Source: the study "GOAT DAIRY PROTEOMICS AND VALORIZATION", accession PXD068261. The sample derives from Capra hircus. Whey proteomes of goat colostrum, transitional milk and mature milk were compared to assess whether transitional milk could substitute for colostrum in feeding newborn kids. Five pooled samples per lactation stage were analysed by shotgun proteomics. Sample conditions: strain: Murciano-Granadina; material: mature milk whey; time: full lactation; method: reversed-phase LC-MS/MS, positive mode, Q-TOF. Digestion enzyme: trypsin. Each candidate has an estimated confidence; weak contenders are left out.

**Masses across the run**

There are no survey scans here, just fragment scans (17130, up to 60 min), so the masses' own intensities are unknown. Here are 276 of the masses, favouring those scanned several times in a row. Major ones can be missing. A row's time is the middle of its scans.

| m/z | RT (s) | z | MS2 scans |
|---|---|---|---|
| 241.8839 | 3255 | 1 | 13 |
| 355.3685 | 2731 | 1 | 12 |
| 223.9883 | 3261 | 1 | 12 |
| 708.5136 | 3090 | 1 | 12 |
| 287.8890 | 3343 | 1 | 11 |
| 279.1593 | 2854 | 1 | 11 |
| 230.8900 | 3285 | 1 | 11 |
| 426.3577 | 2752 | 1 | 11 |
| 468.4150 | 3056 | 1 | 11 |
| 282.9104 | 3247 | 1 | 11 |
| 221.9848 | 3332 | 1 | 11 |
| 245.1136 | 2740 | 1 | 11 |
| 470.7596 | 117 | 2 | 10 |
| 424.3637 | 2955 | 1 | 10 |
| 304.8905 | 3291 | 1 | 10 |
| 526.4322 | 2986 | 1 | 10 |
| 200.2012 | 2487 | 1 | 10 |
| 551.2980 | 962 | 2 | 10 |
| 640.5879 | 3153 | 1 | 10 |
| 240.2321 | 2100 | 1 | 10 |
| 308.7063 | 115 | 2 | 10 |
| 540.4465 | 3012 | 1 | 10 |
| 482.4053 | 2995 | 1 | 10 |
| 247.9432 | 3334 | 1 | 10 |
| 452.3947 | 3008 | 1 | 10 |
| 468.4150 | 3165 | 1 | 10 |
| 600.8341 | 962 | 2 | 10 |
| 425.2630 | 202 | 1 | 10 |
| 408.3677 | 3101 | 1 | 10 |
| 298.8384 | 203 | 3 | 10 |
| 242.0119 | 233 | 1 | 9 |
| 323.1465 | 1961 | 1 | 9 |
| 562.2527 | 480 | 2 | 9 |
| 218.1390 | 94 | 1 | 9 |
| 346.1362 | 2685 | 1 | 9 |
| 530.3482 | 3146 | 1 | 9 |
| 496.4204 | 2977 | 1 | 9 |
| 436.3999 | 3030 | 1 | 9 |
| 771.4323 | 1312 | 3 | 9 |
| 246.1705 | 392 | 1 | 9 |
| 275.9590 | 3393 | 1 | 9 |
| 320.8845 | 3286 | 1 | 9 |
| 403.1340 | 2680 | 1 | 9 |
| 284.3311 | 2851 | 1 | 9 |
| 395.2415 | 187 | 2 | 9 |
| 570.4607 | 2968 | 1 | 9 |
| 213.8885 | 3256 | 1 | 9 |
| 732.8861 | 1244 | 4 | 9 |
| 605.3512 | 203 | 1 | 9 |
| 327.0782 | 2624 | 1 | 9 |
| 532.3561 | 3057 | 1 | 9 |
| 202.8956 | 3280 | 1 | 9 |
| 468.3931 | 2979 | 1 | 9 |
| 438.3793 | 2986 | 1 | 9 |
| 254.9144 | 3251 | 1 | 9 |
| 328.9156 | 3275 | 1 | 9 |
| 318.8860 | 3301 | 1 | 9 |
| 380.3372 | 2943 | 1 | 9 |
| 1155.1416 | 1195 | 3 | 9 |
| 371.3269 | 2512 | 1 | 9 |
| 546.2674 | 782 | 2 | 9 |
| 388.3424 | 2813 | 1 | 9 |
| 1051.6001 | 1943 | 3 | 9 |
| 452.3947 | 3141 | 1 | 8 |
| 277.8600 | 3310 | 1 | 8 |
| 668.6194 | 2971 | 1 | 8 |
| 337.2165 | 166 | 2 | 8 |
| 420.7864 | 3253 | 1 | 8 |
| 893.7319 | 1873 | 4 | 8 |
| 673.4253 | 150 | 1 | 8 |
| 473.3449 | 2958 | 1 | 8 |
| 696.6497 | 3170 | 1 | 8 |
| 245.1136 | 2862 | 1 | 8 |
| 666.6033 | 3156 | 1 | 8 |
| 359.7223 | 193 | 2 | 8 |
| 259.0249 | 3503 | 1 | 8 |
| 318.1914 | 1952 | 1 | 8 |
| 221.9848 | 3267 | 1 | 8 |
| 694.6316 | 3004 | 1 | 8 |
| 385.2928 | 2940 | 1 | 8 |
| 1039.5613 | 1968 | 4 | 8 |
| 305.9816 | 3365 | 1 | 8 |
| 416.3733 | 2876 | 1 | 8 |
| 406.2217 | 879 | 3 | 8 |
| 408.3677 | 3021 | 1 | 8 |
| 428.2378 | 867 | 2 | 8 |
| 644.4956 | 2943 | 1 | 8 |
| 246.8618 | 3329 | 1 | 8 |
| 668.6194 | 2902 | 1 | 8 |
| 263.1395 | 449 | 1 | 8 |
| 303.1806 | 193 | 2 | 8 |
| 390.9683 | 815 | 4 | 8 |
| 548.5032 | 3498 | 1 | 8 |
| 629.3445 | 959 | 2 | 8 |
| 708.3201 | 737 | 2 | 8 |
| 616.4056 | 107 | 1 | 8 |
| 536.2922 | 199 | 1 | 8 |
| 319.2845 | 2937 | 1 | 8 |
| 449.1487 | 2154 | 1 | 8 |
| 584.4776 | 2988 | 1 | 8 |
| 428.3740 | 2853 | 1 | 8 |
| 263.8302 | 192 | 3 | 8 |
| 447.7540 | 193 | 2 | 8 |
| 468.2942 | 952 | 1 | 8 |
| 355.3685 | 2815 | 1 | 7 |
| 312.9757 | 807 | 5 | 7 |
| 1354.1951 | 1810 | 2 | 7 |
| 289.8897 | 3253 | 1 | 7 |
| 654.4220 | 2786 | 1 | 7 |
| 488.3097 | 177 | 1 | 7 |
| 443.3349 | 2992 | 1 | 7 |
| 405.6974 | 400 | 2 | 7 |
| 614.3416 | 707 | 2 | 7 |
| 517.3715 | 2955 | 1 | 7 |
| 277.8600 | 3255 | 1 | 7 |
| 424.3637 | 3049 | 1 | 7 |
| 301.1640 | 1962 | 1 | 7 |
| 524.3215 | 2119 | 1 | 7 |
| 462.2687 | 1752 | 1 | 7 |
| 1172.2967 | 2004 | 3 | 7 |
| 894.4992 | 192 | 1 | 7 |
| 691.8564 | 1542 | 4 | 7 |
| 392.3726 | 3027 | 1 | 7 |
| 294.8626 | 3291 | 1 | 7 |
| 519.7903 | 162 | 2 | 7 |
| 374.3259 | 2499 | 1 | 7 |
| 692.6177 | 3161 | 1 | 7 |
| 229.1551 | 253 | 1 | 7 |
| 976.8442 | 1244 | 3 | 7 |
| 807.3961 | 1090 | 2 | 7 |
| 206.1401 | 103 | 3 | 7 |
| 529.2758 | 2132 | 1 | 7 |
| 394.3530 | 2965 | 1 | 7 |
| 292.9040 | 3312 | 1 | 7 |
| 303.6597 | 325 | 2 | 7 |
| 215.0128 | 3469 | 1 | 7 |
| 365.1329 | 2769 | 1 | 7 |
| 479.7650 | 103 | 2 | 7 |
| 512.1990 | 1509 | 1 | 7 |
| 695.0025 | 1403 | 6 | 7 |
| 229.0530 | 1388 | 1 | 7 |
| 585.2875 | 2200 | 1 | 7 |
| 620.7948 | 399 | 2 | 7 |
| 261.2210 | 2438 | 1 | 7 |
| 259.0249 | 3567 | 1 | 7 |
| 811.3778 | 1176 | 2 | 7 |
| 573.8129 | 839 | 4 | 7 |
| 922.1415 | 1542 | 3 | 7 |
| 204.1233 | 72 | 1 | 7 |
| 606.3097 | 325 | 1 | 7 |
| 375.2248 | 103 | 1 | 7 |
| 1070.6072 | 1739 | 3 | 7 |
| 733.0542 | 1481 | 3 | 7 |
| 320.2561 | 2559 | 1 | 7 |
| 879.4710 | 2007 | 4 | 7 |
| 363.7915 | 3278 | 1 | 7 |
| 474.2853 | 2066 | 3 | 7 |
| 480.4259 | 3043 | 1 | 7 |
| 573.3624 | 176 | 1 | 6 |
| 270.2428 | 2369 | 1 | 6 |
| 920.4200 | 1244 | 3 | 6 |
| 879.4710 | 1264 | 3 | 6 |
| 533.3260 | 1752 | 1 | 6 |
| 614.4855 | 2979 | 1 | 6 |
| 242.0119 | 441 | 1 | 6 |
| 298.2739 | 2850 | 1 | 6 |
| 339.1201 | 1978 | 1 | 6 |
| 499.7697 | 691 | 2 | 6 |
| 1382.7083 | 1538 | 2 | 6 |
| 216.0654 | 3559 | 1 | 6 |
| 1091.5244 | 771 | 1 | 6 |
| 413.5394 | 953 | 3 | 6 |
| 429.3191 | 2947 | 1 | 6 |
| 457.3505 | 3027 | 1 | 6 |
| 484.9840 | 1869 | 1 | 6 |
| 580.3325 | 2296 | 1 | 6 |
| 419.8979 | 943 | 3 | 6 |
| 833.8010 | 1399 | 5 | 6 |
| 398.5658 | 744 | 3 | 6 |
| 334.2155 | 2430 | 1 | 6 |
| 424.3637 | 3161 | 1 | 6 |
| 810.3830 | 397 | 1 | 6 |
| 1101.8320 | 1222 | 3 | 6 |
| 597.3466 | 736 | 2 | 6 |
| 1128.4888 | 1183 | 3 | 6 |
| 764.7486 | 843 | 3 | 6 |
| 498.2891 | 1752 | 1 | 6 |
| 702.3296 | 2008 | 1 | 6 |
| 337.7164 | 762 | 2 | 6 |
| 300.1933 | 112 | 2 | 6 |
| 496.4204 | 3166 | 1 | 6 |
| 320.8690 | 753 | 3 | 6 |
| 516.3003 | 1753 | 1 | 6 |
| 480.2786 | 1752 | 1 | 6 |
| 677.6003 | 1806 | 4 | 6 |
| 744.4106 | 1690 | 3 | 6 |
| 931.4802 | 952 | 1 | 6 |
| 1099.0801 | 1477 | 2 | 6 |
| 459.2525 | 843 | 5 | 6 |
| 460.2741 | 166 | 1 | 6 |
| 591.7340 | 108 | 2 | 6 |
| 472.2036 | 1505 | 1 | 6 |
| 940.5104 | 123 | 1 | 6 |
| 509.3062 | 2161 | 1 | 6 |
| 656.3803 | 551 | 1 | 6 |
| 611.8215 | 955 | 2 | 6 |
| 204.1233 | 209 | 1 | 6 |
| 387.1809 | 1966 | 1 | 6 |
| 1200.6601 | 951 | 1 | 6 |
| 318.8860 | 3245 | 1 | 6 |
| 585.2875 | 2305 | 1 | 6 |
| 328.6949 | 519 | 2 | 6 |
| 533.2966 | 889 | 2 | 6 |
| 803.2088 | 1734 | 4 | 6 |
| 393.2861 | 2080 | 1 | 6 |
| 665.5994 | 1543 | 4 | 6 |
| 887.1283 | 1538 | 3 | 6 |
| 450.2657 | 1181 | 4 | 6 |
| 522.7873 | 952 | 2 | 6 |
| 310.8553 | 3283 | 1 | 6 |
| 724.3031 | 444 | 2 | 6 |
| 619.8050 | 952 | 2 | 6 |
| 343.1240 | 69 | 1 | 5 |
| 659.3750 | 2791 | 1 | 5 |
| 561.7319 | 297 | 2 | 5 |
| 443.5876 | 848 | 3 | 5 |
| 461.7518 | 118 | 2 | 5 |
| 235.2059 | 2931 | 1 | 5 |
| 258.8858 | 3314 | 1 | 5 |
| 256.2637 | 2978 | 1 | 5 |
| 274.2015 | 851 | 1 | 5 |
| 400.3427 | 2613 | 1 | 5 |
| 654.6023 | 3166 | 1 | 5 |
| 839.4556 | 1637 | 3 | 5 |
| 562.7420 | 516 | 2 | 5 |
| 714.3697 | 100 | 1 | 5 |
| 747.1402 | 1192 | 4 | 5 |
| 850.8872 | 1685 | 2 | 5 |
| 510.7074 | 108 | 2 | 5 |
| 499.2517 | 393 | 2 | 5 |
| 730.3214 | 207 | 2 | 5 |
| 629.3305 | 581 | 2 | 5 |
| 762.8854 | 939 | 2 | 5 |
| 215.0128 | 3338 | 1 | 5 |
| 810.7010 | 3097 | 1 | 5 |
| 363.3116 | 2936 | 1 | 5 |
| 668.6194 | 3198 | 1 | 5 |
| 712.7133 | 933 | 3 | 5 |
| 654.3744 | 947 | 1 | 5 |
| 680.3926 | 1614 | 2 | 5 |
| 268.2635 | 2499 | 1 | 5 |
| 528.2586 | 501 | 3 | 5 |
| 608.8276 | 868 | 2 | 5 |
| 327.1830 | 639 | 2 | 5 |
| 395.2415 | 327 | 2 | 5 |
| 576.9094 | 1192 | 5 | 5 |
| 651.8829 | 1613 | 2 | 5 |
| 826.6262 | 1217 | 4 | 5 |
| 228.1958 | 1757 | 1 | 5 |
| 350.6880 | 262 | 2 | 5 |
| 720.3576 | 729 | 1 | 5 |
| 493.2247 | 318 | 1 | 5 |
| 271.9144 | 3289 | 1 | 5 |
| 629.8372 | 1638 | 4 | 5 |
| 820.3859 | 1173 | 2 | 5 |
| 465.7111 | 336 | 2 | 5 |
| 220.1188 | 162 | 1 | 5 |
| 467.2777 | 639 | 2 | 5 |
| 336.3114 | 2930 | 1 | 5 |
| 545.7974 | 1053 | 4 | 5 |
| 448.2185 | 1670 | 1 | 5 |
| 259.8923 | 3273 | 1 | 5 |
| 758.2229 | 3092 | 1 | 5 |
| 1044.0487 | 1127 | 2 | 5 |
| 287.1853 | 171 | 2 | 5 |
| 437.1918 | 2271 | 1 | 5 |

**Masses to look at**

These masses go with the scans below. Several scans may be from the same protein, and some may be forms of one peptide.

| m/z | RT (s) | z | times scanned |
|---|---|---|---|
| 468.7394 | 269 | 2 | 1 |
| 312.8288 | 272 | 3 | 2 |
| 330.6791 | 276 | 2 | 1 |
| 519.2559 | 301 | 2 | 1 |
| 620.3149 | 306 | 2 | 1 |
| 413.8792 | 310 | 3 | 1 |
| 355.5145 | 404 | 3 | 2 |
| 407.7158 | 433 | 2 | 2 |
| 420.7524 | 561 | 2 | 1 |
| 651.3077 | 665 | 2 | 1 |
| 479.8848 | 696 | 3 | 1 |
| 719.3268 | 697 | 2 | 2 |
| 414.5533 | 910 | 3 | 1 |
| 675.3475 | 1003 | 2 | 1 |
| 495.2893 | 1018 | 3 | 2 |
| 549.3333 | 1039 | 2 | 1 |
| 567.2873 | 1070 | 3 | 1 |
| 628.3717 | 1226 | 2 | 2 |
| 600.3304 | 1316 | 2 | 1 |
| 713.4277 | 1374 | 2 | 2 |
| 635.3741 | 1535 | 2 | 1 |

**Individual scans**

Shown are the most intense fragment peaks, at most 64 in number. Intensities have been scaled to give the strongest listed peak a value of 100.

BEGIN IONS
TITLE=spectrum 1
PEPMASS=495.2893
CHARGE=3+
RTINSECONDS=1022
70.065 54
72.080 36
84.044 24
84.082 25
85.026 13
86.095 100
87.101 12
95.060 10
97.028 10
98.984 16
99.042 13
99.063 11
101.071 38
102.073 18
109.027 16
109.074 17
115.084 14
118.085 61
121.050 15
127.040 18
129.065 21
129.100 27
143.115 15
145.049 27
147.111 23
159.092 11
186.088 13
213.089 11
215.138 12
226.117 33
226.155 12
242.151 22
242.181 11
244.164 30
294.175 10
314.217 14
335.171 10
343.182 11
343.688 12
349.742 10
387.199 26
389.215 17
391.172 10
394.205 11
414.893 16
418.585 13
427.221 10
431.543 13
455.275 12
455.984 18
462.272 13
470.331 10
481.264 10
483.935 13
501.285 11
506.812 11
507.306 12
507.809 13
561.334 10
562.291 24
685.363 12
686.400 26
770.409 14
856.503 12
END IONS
Top candidate: RETIQGITDPLLK
Probability: 0.60
Next best: nothing close
Annotation: {"Imm-L/I": 86.095, "Imm-P": 70.065, "Imm-Q": 101.071, "y1-H2O+": 129.100, "y6+": 686.400, "b3+": 387.199, "Imm-E-H2O": 84.044, "y1+": 147.111, "y8+": 856.503, "b6+": 685.363, "b6++": 343.182, "y4+": 470.331}

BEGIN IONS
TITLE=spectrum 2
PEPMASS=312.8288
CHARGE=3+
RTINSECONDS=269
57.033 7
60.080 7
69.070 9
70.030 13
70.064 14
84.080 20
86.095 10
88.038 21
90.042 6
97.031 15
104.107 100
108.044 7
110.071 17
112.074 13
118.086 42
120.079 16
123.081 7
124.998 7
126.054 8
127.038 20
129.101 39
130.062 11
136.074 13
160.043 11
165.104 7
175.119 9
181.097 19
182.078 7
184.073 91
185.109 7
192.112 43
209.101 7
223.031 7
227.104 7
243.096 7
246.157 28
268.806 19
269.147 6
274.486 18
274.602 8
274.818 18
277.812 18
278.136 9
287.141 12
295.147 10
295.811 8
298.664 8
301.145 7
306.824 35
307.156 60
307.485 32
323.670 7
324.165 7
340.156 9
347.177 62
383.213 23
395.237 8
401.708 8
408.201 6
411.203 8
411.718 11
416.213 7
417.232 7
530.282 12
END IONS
Top candidate: DKYFHAR
Probability: 0.95
Next best: nothing close
Annotation: {"y5++": 347.177, "precursor-NH3+++": 307.156, "y3++": 192.112, "precursor-H2O+++": 306.824, "y2+": 246.157, "y3+": 383.213, "a1+": 88.038, "Imm-K-NH3": 84.080, "y6+++": 274.486, "Imm-H": 110.071, "Imm-F": 120.079, "Imm-Y": 136.074, "y4+": 530.282, "y1+": 175.119, "b2-NH3+": 227.104}

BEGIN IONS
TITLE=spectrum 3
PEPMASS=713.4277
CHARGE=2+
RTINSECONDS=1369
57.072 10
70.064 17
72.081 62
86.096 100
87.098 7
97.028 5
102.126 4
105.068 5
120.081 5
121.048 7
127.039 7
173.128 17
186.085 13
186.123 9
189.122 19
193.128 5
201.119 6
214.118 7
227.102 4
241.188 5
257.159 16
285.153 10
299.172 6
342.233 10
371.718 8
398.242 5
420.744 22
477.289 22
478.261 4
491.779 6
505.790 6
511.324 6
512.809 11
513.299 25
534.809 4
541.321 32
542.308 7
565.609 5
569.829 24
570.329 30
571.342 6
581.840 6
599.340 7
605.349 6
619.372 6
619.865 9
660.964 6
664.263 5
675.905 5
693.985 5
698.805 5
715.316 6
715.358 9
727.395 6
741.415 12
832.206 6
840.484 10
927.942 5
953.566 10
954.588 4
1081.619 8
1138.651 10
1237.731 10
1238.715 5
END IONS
Top candidate: RTEVLAAVIAGGVIG
Probability: 0.99
Next best: nothing close
Annotation: {"Imm-L/I": 86.096, "Imm-V": 72.081, "b11++": 541.321, "b12++ M+1": 570.329, "b12++": 569.829, "b9++": 477.289, "b8++": 420.744, "y2+": 189.122, "int AGG": 186.085, "b7+": 741.415, "b10++": 512.809, "b8+": 840.484, "b12+": 1138.651, "int AGGV": 285.153, "b13+": 1237.731, "b9+": 953.566, "b11+": 1081.619, "int GGV": 214.118, "b5+": 599.340, "Imm-L/I M+1": 87.098, "int IAGG": 299.172, "b13++": 619.372, "b14++": 675.905}

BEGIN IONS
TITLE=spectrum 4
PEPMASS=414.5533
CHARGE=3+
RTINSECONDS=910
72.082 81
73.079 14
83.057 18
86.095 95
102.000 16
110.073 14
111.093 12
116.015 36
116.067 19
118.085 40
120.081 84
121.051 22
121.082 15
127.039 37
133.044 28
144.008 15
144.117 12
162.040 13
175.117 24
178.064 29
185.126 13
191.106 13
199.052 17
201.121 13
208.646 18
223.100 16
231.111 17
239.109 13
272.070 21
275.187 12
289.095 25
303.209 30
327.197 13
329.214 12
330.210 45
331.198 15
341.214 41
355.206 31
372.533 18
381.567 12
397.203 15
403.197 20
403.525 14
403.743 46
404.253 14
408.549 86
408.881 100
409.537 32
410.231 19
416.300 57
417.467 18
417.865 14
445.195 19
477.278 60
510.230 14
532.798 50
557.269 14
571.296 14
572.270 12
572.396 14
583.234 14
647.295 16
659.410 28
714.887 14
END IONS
Top candidate: C[+57.0215]QFFSGVLKR
Probability: 0.99
Next best: nothing close
Annotation: {"precursor-NH3+++": 408.881, "Imm-L/I": 86.095, "precursor-H2O+++": 408.549, "Imm-F": 120.081, "Imm-V": 72.082, "y8++": 477.278, "y3+": 416.300, "y9-NH3++": 532.798, "y7++": 403.743, "y6++": 330.210, "y2+": 303.209, "y6+": 659.410, "a1+": 133.044, "b2+": 289.095, "y1+": 175.117, "b2-NH3+": 272.070, "int QFFS": 510.230, "y5+": 572.396, "b4+": 583.234}

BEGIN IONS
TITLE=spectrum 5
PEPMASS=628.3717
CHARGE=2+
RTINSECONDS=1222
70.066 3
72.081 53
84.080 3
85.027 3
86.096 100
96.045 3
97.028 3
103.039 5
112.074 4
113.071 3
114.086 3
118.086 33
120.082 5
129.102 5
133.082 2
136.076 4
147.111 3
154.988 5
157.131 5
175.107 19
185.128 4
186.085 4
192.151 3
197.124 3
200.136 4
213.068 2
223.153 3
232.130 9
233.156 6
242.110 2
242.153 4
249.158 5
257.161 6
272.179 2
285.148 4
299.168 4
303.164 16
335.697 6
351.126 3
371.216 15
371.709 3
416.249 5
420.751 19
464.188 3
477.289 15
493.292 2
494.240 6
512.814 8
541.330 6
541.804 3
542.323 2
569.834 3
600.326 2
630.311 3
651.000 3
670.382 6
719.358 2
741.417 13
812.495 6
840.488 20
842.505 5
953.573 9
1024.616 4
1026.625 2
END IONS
Against scan 3, the neutral mass is about 170.11 Da lighter. Recurring here: scan 3's b7+, b8+, b8++, b9+, b9++, b10++, b11++ and b12++.
Top candidate: RTEVLAAVIAGGV
Probability: 0.99
Next best: nothing close
Annotation: {"Imm-L/I": 86.096, "Imm-V": 72.081, "y1+": 118.086, "b8+": 840.488, "b8++": 420.751, "y2+": 175.107, "y4+": 303.164, "b7++": 371.216, "b9++": 477.289, "b7+": 741.417, "y3+": 232.130, "b9+": 953.573, "b10++": 512.814, "b11++": 541.330, "b6+": 670.382, "b6++": 335.697, "a8+": 812.495, "int LA-CO": 157.131, "y5+": 416.249, "int AGG": 186.085, "b10+": 1024.616, "int LA": 185.128, "int IAGG": 299.168, "b12++": 569.834}

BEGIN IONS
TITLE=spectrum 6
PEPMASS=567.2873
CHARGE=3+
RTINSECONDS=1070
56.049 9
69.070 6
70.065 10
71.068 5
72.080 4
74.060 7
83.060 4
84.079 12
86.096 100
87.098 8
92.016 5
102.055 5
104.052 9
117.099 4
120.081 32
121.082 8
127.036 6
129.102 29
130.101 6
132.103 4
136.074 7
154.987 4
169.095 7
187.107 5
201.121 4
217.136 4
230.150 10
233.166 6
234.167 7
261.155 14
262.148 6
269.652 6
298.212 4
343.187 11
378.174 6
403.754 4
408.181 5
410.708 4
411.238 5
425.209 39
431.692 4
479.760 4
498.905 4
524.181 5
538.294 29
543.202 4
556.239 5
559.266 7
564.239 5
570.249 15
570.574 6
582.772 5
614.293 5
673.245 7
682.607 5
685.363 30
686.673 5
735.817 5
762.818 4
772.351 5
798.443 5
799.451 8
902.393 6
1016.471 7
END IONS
Top candidate: TKPADEEMLFIYSR
Probability: 0.90
Next best: nothing close
Annotation: {"Imm-L/I": 86.096, "y3+": 425.209, "Imm-F": 120.081, "y5+": 685.363, "y4+": 538.294, "Imm-K-NH3": 84.079, "y5++": 343.187, "Imm-P": 70.065, "b2+": 230.150, "Imm-M": 104.052, "Imm-L/I M+1": 87.098, "a1+": 74.060, "int PA": 169.095, "Imm-Y": 136.074, "int PADEEM": 673.245, "y4++": 269.652, "y2+": 262.148, "b8+": 902.393, "y6+": 798.443, "Imm-E": 102.055, "y3-NH3+": 408.181}

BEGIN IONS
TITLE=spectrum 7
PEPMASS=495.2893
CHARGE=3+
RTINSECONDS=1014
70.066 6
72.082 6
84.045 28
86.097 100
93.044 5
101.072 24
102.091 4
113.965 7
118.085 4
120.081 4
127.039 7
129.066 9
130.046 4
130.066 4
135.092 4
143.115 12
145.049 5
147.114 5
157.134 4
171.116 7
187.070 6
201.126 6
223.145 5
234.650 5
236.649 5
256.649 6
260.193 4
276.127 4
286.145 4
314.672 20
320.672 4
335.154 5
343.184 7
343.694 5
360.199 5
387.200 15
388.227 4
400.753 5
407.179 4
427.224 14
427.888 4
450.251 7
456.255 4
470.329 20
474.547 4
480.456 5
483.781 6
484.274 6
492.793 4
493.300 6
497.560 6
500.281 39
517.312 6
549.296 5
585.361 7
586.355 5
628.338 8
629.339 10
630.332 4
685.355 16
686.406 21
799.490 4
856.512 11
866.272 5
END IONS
Top candidate: RETIQGITDPLLK
Probability: 0.99
Next best: nothing close
Annotation: {"Imm-L/I": 86.097, "b4+": 500.281, "Imm-E-H2O": 84.045, "Imm-Q": 101.072, "y6+": 686.406, "y4+": 470.329, "b5++": 314.672, "b6+": 685.355, "b3+": 387.200, "y8+": 856.512, "b5+": 628.338, "b8++": 450.251, "b6++": 343.184, "y5+": 585.361, "Imm-P": 70.066, "y9-H2O++": 483.781, "y9-NH3++": 484.274, "y1+": 147.114, "y2+": 260.193, "y7+": 799.490, "y9++": 492.793}

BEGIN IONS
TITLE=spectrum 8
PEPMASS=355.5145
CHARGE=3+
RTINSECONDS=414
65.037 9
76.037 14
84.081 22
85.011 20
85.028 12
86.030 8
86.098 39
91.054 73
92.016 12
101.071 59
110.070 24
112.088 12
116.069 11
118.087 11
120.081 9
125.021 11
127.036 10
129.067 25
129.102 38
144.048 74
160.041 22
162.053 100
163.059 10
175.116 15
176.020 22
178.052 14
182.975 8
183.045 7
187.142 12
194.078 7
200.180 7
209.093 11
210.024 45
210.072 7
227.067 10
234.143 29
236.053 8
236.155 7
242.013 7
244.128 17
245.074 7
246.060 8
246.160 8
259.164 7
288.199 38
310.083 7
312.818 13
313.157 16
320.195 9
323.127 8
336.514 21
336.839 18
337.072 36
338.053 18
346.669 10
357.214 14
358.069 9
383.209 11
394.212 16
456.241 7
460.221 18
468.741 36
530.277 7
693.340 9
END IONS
Relative to scan 2, this peptide measures about 128.06 Da heavier. The peaks in common include scan 2's y1+, y2+, y3+ and y4+.
Top candidate: GADKYFHAR
Probability: 0.99
Next best: nothing close
Annotation: {"a2+": 101.071, "y7++": 468.741, "b2+": 129.067, "Imm-H": 110.070, "Imm-K-NH3": 84.081, "y7-NH3++": 460.221, "y1+": 175.116, "y3+": 383.209, "Imm-F": 120.081, "y5+": 693.340, "y2+": 246.160, "y4+": 530.277}

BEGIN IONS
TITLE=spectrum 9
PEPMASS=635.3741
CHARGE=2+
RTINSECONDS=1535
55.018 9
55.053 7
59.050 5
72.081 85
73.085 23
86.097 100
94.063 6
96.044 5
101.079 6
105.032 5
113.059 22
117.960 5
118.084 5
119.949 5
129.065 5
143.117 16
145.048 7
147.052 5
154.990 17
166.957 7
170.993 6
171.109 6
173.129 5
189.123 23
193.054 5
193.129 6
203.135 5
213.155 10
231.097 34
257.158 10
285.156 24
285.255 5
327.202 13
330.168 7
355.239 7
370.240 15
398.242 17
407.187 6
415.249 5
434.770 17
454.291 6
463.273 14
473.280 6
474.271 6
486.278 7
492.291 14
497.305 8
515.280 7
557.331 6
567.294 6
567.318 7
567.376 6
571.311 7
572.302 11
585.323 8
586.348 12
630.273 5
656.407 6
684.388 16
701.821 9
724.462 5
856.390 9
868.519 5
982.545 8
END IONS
Against scan 3, this peptide measures about 156.11 Da lighter. Recurring here: that scan's y2+. Moved by the same mass: scan 3's b8+ to 684.388 (b7+ here), b12+ to 982.545 (b11+ here).
Top candidate: TEVLAAVIAGGVIG
Probability: 0.99
Next best: nothing close
Annotation: {"Imm-L/I": 86.097, "Imm-V": 72.081, "b2+": 231.097, "int AGGV": 285.156, "y2+": 189.123, "b7+": 684.388, "y4-H2O+": 327.202, "y7+": 586.348, "b6+": 585.323, "b11+": 982.545, "b6-H2O+": 567.318, "b3+": 330.168, "a6+": 557.331, "y6+": 473.280, "int AG": 129.065, "b9+": 868.519}

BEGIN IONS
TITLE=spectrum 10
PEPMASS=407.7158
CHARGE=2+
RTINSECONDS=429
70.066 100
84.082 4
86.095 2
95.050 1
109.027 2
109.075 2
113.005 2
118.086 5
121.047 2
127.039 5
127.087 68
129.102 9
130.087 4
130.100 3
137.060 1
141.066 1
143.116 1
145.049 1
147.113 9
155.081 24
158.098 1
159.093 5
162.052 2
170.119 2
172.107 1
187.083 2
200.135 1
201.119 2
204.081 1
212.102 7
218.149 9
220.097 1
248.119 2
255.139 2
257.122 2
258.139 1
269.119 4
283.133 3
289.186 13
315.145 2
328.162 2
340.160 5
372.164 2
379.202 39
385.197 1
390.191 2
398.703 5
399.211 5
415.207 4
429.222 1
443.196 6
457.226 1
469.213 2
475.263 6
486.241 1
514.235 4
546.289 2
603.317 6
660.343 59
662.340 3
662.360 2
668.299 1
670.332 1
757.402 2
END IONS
Top candidate: GPGGAWAAK
Probability: 0.99
Next best: nothing close
Annotation: {"Imm-P": 70.066, "a2+": 127.087, "y7+": 660.343, "y8++": 379.202, "b2+": 155.081, "y3+": 289.186, "y1+": 147.113, "y2+": 218.149, "y1-H2O+": 129.102, "b3+": 212.102, "y4+": 475.263, "y6+": 603.317, "precursor-H2O++": 398.703, "b5+": 340.160, "Imm-W": 159.093, "y1-NH3+": 130.087, "y8+": 757.402, "y2-NH3+": 201.119, "int GAW": 315.145, "int GGAW": 372.164}

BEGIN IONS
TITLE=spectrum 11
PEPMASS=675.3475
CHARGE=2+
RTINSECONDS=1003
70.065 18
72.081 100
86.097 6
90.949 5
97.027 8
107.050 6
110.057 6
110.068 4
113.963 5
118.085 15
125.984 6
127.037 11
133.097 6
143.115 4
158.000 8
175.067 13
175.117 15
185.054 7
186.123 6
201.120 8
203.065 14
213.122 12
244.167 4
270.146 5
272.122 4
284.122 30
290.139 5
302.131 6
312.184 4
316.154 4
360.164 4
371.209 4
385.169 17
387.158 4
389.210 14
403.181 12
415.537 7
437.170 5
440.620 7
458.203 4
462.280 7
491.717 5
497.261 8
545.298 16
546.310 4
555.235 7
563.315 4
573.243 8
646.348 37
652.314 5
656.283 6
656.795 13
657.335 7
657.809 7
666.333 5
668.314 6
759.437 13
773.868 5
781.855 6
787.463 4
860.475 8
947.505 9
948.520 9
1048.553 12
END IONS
Top candidate: DSVTSTITGVVDR
Probability: 0.99
Next best: nothing close
Annotation: {"Imm-V": 72.081, "y6+": 646.348, "b3-H2O+": 284.122, "b4-H2O+": 385.169, "y5+": 545.298, "y1+": 175.117, "b2+": 203.065, "y3+": 389.210, "a2+": 175.067, "y10+": 1048.553, "b4+": 403.181, "y9+": 947.505, "y8+": 860.475, "b6-H2O+": 573.243, "int VT": 201.120, "b2-H2O+": 185.054, "b3+": 302.131, "Imm-L/I": 86.097, "y2+": 290.139, "precursor-H2O++": 666.333, "y7-H2O++": 371.209}

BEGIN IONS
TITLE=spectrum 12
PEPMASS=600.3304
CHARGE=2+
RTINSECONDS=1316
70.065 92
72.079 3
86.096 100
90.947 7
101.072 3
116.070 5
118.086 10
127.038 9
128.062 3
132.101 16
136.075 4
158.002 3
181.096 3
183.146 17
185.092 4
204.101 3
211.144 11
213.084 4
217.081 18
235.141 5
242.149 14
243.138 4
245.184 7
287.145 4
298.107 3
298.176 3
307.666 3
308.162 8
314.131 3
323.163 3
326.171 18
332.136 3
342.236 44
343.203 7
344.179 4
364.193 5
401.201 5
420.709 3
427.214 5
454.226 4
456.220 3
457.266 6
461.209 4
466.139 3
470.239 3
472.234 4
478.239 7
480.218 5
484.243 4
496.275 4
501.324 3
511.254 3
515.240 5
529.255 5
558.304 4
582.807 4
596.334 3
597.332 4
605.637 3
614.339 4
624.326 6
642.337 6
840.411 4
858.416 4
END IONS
Top candidate: ETIQGITDPLL
Probability: 0.99
Next best: nothing close
Annotation: {"Imm-L/I": 86.096, "Imm-P": 70.065, "y3+": 342.236, "int TD": 217.081, "b3-H2O+": 326.171, "int PL-CO": 183.146, "y1+": 132.101, "int IQ": 242.149, "int PL": 211.144, "y2+": 245.184, "b6-H2O+": 624.326, "y4+": 457.266, "b6+": 642.337, "int ITDP": 427.214, "b5+": 529.255, "b3+": 344.179, "b4-H2O+": 454.226, "b2-H2O+": 213.084, "b8-H2O+": 840.411, "y5+": 558.304, "b4+": 472.234, "b8+": 858.416, "b5-H2O+": 511.254, "int TDP": 314.131}

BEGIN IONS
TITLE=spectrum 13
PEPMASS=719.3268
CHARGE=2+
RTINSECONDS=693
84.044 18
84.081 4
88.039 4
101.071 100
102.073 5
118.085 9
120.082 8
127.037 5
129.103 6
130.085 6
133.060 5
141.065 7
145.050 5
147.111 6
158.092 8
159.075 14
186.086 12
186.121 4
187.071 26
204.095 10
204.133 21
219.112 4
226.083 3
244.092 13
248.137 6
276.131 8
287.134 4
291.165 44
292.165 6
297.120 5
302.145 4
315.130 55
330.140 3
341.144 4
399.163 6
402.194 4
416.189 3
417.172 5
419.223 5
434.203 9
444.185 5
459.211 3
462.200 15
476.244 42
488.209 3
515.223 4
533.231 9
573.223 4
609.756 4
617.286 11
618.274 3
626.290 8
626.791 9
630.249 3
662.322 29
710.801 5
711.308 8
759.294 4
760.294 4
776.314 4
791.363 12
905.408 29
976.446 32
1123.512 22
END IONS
Top candidate: ADQFANEWGQSGK
Probability: 0.99
Next best: nothing close
Annotation: {"Imm-Q": 101.071, "b3+": 315.130, "y3+": 291.165, "y5+": 476.244, "y9+": 976.446, "y8+": 905.408, "y6+": 662.322, "b2+": 187.071, "y10+": 1123.512, "y2+": 204.133, "Imm-E-H2O": 84.044, "b4+": 462.200, "a2+": 159.075, "int DQ": 244.092, "int AN": 186.086, "y7+": 791.363, "y11-H2O++": 617.286, "y11++ M+1": 626.791, "b5+": 533.231, "a4+": 434.203, "precursor-NH3++ M+1": 711.308, "int AN-CO": 158.092, "int QF": 276.131, "y11++": 626.290, "Imm-F": 120.082, "y1+": 147.111, "int QF-CO": 248.137, "y1-H2O+": 129.103, "y1-NH3+": 130.085, "precursor-NH3++": 710.801, "Imm-Q M+1": 102.073, "b3-H2O+": 297.120, "b4-H2O+": 444.185, "y4+": 419.223, "Imm-D": 88.039, "y4-NH3+": 402.194, "b5-H2O+": 515.223, "a3+": 287.134, "int FA": 219.112, "b7+": 776.314, "Imm-K-NH3": 84.081, "b7-NH3+": 759.294, "b6-NH3+": 630.249, "int GQSG": 330.140}

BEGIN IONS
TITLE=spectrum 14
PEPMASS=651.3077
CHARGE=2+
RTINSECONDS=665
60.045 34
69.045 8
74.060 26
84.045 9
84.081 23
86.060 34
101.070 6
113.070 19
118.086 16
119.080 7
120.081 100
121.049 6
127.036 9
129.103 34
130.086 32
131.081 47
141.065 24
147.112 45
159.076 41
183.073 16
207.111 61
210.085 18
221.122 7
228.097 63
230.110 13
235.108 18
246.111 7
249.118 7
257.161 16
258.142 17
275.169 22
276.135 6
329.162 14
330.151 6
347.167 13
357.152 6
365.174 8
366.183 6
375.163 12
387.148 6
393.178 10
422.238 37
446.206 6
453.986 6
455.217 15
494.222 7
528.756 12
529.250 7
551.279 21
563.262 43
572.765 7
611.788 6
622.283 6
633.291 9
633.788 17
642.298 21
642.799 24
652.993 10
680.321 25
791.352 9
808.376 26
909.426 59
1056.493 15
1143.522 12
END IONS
Top candidate: GTSFTQEEFQK
Probability: 0.99
Next best: nothing close
Annotation: {"Imm-F": 120.081, "b3-H2O+": 228.097, "int SF-CO": 207.111, "y7+": 909.426, "a2+": 131.081, "y1+": 147.112, "y9-H2O++": 563.262, "b2+": 159.076, "y3+": 422.238, "Imm-S": 60.045, "y1-H2O+": 129.103, "y1-NH3+": 130.086, "y6+": 808.376, "Imm-T": 74.060, "y5+": 680.321, "precursor-H2O++ M+1": 642.799, "b2-H2O+": 141.065, "Imm-K-NH3": 84.081, "y2+": 275.169, "precursor-H2O++": 642.298, "y4+": 551.279, "int SF": 235.108, "y2-NH3+": 258.142, "y2-H2O+": 257.161, "y7++": 455.217, "y8+": 1056.493, "y8++": 528.756, "b4-H2O+": 375.163, "y9+": 1143.522, "b4+": 393.178, "Imm-E-H2O": 84.045, "y6-NH3+": 791.352, "b3+": 246.111, "b5+": 494.222, "Imm-Q": 101.070, "b6+": 622.283, "int QEE": 387.148, "y7-H2O++": 446.206, "int FQ": 276.135}

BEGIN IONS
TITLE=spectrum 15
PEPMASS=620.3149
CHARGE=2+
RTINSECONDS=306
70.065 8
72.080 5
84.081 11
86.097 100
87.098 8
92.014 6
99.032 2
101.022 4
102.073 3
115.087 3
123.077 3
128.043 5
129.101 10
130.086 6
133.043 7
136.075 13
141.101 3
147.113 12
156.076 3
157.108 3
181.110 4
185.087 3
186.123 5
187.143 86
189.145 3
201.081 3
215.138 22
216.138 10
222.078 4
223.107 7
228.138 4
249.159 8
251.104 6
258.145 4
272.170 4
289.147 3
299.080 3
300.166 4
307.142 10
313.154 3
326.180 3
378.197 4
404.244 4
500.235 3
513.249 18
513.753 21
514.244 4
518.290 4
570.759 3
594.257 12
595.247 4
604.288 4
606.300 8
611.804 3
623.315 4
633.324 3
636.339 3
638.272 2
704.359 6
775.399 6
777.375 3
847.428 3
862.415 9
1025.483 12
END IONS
Top candidate: TIYSAADNKEK
Probability: 0.99
Next best: nothing close
Annotation: {"Imm-L/I": 86.097, "a2+": 187.143, "b2+": 215.138, "y9++ M+1": 513.753, "y9++": 513.249, "Imm-Y": 136.075, "y1+": 147.113, "y9+": 1025.483, "Imm-K-NH3": 84.081, "y1-H2O+": 129.101, "y8+": 862.415, "Imm-L/I M+1": 87.098, "int YS-CO": 223.107, "y7+": 775.399, "int YS": 251.104, "y1-NH3+": 130.086, "y6+": 704.359, "y2-H2O+": 258.145, "b3+": 378.197, "y4+": 518.290, "y3+": 404.244, "precursor-NH3++": 611.804, "y5+": 633.324}

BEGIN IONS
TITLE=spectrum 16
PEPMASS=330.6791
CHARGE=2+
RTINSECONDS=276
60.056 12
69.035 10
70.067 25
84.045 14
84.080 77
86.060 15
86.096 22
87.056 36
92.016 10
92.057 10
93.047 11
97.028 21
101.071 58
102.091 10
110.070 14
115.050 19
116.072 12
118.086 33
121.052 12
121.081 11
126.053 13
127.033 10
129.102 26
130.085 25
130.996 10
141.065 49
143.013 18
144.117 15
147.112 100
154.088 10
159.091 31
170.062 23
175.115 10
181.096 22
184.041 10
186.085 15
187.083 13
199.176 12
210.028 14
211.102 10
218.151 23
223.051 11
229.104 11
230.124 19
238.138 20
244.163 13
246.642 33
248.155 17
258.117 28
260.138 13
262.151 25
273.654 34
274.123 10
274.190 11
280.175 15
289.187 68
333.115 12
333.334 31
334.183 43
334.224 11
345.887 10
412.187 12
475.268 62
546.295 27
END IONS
Compared with scan 10, the neutral mass is about 154.07 Da lighter. The peaks in common include that scan's y1+, y2+, y3+ and y4+. Moved by the same mass: scan 10's b5+ to 186.085 (b3+ here).
Top candidate: GGAWAAK
Probability: 0.95
Next best: nothing close
Annotation: {"y1+": 147.112, "Imm-K-NH3": 84.080, "y3+": 289.187, "y4+": 475.268, "a2+": 87.056, "y5++": 273.654, "Imm-W": 159.091, "y5+": 546.295, "y1-H2O+": 129.102, "y1-NH3+": 130.085, "y2+": 218.151, "y4++": 238.138, "b2+": 115.050, "b3+": 186.085}

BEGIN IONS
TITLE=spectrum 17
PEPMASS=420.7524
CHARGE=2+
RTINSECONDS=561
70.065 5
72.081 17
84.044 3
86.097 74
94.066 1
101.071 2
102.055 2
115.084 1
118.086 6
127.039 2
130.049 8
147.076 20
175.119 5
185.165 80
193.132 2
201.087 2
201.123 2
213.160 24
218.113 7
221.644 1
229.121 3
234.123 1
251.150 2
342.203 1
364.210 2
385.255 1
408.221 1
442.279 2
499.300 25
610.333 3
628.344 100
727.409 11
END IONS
Top candidate: IVEGGPLR
Probability: 0.99
Next best: nothing close
Annotation: {"y6+": 628.344, "a2+": 185.165, "Imm-L/I": 86.097, "y5+": 499.300, "b2+": 213.160, "Imm-V": 72.081, "y7+": 727.409, "y1+": 175.119, "Imm-P": 70.065, "y6-H2O+": 610.333, "Imm-E-H2O": 84.044, "int VE": 229.121, "int VE-CO": 201.123, "Imm-E": 102.055, "y4+": 442.279, "y7++": 364.210, "y3+": 385.255, "b3+": 342.203, "y4++": 221.644}

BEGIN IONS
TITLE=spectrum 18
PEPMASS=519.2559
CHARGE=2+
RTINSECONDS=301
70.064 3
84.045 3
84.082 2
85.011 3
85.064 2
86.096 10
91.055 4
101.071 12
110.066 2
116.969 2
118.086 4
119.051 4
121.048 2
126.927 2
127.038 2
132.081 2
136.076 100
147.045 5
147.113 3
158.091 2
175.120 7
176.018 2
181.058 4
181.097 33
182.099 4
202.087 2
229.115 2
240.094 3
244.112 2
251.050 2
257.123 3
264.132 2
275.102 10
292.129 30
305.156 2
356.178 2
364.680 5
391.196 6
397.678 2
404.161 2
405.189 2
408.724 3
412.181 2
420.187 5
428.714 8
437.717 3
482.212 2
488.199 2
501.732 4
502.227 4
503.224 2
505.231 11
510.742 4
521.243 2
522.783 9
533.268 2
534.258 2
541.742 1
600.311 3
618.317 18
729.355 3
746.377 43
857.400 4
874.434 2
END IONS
Top candidate: YQQLNSER
Probability: 0.99
Next best: nothing close
Annotation: {"Imm-Y": 136.076, "y6+": 746.377, "b2+": 292.129, "y5+": 618.317, "Imm-Q": 101.071, "y4+": 505.231, "Imm-L/I": 86.096, "b2-NH3+": 275.102, "y7-H2O++": 428.714, "y1+": 175.120, "y3+": 391.196, "b3+": 420.187, "precursor-NH3++": 510.742, "y7-NH3+": 857.400, "y6-NH3+": 729.355, "y7++": 437.717, "int QQ": 257.123, "Imm-E-H2O": 84.045, "y5-H2O+": 600.311, "a2+": 264.132, "y1-NH3+": 158.091, "b4+": 533.268, "y7+": 874.434}

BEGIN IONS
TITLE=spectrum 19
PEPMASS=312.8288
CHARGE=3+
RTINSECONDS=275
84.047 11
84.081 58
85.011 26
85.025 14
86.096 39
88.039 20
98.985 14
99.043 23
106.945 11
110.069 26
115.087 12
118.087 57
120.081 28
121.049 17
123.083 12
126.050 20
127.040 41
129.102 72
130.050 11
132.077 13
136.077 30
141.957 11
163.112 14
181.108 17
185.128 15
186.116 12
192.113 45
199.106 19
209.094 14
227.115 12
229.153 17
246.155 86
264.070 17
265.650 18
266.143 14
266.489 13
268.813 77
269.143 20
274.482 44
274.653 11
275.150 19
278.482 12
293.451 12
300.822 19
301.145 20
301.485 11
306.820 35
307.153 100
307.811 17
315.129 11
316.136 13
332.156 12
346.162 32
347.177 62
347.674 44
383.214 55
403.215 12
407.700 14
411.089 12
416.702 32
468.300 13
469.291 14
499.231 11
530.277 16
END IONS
The same precursor as scan 2 and at about the same time. The peaks in common include scan 2's y2+, y3+, y3++, y4+, y5++ and y6+++.
Top candidate: DKYFHAR
Probability: 0.80
Next best: nothing close
Annotation: {"precursor-NH3+++": 307.153, "y2+": 246.155, "y5++": 347.177, "Imm-K-NH3": 84.081, "y3+": 383.214, "y3++": 192.113, "y6+++": 274.482, "precursor-H2O+++": 306.820, "b5++": 346.162, "Imm-Y": 136.077, "Imm-F": 120.081, "Imm-H": 110.069, "a1+": 88.039, "y4++": 265.650, "y4+": 530.277}

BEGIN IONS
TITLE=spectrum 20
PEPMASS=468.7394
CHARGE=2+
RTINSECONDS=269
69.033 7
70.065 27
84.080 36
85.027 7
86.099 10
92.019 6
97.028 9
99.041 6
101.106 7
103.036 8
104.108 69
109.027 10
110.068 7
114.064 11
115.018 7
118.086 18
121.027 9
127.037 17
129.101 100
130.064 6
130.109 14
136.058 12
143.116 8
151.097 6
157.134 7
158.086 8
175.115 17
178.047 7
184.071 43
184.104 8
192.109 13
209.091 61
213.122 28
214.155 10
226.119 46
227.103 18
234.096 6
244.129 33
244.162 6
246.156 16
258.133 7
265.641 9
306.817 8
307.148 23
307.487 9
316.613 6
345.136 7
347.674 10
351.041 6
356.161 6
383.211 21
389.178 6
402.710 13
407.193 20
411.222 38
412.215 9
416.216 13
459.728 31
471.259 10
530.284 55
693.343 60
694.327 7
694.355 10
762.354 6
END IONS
Same neutral mass as scan 2, in a different charge state and at about the same time. Recurring here: scan 2's y2+, y3+ and y4+.
Top candidate: DKYFHAR
Probability: 0.99
Next best: nothing close
Annotation: {"y5+": 693.343, "y4+": 530.284, "b2-H2O+": 226.119, "y6++": 411.222, "Imm-K-NH3": 84.080, "b2+": 244.129, "precursor-H2O++": 459.728, "y3+": 383.211, "b3+": 407.193, "b2-NH3+": 227.103, "y2+": 246.156, "y6-NH3++": 402.710, "y4++": 265.641, "Imm-K": 101.106, "b6+": 762.354, "b3-H2O+": 389.178}

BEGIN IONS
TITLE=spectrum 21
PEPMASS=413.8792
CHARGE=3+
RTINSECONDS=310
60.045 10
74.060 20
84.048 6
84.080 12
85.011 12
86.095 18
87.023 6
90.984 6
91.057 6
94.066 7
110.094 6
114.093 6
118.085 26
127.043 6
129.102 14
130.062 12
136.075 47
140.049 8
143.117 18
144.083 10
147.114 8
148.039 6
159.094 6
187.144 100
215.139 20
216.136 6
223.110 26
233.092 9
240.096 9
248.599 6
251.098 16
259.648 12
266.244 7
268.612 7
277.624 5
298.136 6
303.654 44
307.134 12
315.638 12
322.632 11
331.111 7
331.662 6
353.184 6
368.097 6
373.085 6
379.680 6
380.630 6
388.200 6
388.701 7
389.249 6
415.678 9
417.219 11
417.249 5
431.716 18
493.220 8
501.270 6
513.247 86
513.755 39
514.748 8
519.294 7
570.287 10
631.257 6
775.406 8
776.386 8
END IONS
The same neutral mass as scan 15, at another charge and at about the same time. Recurring here: that scan's b2+, y1+ and y9++.
Top candidate: TIYSAADNKEK
Probability: 0.95
Next best: nothing close
Annotation: {"a2+": 187.144, "y9++": 513.247, "Imm-Y": 136.075, "b2+": 215.139, "y1++": 74.060, "y8++": 431.716, "Imm-L/I": 86.095, "y1-H2O+": 129.102, "y4++": 259.648, "Imm-K-NH3": 84.080, "Imm-S": 60.045, "y1+": 147.114, "y7++": 388.200, "y4-NH3+": 501.270}

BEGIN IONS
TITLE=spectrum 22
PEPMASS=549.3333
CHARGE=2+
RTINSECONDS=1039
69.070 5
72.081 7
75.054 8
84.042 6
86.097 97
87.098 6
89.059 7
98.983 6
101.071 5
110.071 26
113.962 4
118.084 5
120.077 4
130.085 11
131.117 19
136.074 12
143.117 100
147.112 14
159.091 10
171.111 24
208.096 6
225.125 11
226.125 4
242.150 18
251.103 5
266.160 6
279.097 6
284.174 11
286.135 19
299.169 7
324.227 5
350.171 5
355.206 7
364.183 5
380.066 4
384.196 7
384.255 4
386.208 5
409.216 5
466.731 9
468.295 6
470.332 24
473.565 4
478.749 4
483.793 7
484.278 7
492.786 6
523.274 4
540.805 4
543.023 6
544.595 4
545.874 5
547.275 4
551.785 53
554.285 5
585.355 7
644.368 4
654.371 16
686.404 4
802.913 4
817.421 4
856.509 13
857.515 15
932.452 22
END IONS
Compared with scan 7, the neutral mass is about 386.19 Da lighter. Recurring here: scan 7's y1+, y4+, y5+, y6+, y8+ and y9++. Shifted by that mass: scan 7's b5+ to 242.150 (b2+ here), b6+ to 299.169 (b3+ here).
Top candidate: IQGITDPLLK
Probability: 0.99
Next best: nothing close
Annotation: {"Imm-L/I": 86.097, "y4+": 470.332, "b2+": 242.150, "y1+": 147.112, "y8+": 856.509, "b2-NH3+": 225.125, "y5-H2O++": 284.174, "y1-NH3+": 130.085, "y9-NH3++": 484.278, "y5+": 585.355, "b3+": 299.169, "y9++": 492.786, "Imm-Q": 101.071, "int PLL": 324.227, "precursor-NH3++": 540.805, "y6+": 686.404}

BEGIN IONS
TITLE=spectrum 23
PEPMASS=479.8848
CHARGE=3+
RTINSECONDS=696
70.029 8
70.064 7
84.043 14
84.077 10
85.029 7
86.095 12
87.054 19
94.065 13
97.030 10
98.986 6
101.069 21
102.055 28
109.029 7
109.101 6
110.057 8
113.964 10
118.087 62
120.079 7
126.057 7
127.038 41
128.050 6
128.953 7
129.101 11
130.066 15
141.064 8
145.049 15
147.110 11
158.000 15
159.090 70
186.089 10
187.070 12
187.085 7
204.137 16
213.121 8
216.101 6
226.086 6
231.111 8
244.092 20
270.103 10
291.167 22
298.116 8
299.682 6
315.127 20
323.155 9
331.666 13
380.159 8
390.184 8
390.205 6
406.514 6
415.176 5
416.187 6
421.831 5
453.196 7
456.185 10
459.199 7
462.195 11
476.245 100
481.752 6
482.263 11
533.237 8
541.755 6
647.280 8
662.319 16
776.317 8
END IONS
Same neutral mass as scan 13, at another charge and at about the same time. Recurring here: scan 13's b4+, b5+, b7+, y1+, y2+, y3+, y5+ and y6+.
Top candidate: ADQFANEWGQSGK
Probability: 0.99
Next best: nothing close
Annotation: {"y5+": 476.245, "Imm-W": 159.090, "Imm-E": 102.055, "y3+": 291.167, "Imm-Q": 101.069, "b3+": 315.127, "Imm-N": 87.054, "y6+": 662.319, "y2+": 204.137, "Imm-E-H2O": 84.043, "y6++": 331.666, "b2+": 187.070, "y1-H2O+": 129.101, "b4+": 462.195, "y1+": 147.110, "y6-NH3++": 323.155, "b6+": 647.280, "b7+": 776.317, "b5+": 533.237, "int WGQS": 459.199, "Imm-F": 120.079}

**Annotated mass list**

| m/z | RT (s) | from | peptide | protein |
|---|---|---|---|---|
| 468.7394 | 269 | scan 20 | DKYFHAR | Serum amyloid A protein (A0A452FLJ4) |
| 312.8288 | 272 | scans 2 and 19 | DKYFHAR | Serum amyloid A protein (A0A452FLJ4) |
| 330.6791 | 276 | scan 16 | GGAWAAK | Serum amyloid A protein (A0A452FLJ4) |
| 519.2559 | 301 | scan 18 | YQQLNSER | Odorant-binding protein 4 (A0A452F4D1) |
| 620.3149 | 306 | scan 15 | TIYSAADNKEK | Odorant-binding protein 4 (A0A452F4D1) |
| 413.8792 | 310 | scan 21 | TIYSAADNKEK | Odorant-binding protein 4 (A0A452F4D1) |
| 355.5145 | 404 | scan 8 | GADKYFHAR | Serum amyloid A protein (A0A452FLJ4) |
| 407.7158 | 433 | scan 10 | GPGGAWAAK | Serum amyloid A protein (A0A452FLJ4) |
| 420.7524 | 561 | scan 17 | IVEGGPLR | Odorant-binding protein 4 (A0A452F4D1) |
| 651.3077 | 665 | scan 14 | GTSFTQEEFQK | Odorant-binding protein 4 (A0A452F4D1) |
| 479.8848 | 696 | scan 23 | ADQFANEWGQSGK | a variant or close relative of Serum amyloid A protein (A0A452FLJ4) |
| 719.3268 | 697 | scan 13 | ADQFANEWGQSGK | a variant or close relative of Serum amyloid A protein (A0A452FLJ4) |
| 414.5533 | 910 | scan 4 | C[+57.0215]QFFSGVLKR | Odorant-binding protein 4 (A0A452F4D1) |
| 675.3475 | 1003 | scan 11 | DSVTSTITGVVDR | PLIN2 |
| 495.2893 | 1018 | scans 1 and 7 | RETIQGITDPLLK | Serum amyloid A protein (A0A452FLJ4) |
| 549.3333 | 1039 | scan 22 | IQGITDPLLK | Serum amyloid A protein (A0A452FLJ4) |
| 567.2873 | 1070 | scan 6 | TKPADEEMLFIYSR | DBI |
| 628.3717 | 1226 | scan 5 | RTEVLAAVIAGGV | SDC2 |
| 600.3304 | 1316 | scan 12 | ETIQGITDPLL | Serum amyloid A protein (A0A452FLJ4) |
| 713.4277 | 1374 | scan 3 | RTEVLAAVIAGGVIG | SDC2 |
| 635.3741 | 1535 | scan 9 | TEVLAAVIAGGVIG | SDC2 |

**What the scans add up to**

- Scans 2, 7, 8, 10, 12, 13, 16, 20, 22 and 23: 8 peptides of Serum amyloid A protein (LOC102168428, A0A452FLJ4) or of its close relatives. Scans 1 and 19 may belong here too.
- Scans 3, 5 and 9: 3 peptides of Syndecan (SDC2, A0A8C2PAF2). These scans cover residues 452-466 of its 511 residues.
- Scans 4, 14, 15, 17, 18 and 21: 5 peptides of Odorant-binding protein 4 (LOC102186944, A0A452F4D1). These scans cover residues 34-52, 79-88 and 136-154 of its 172 residues.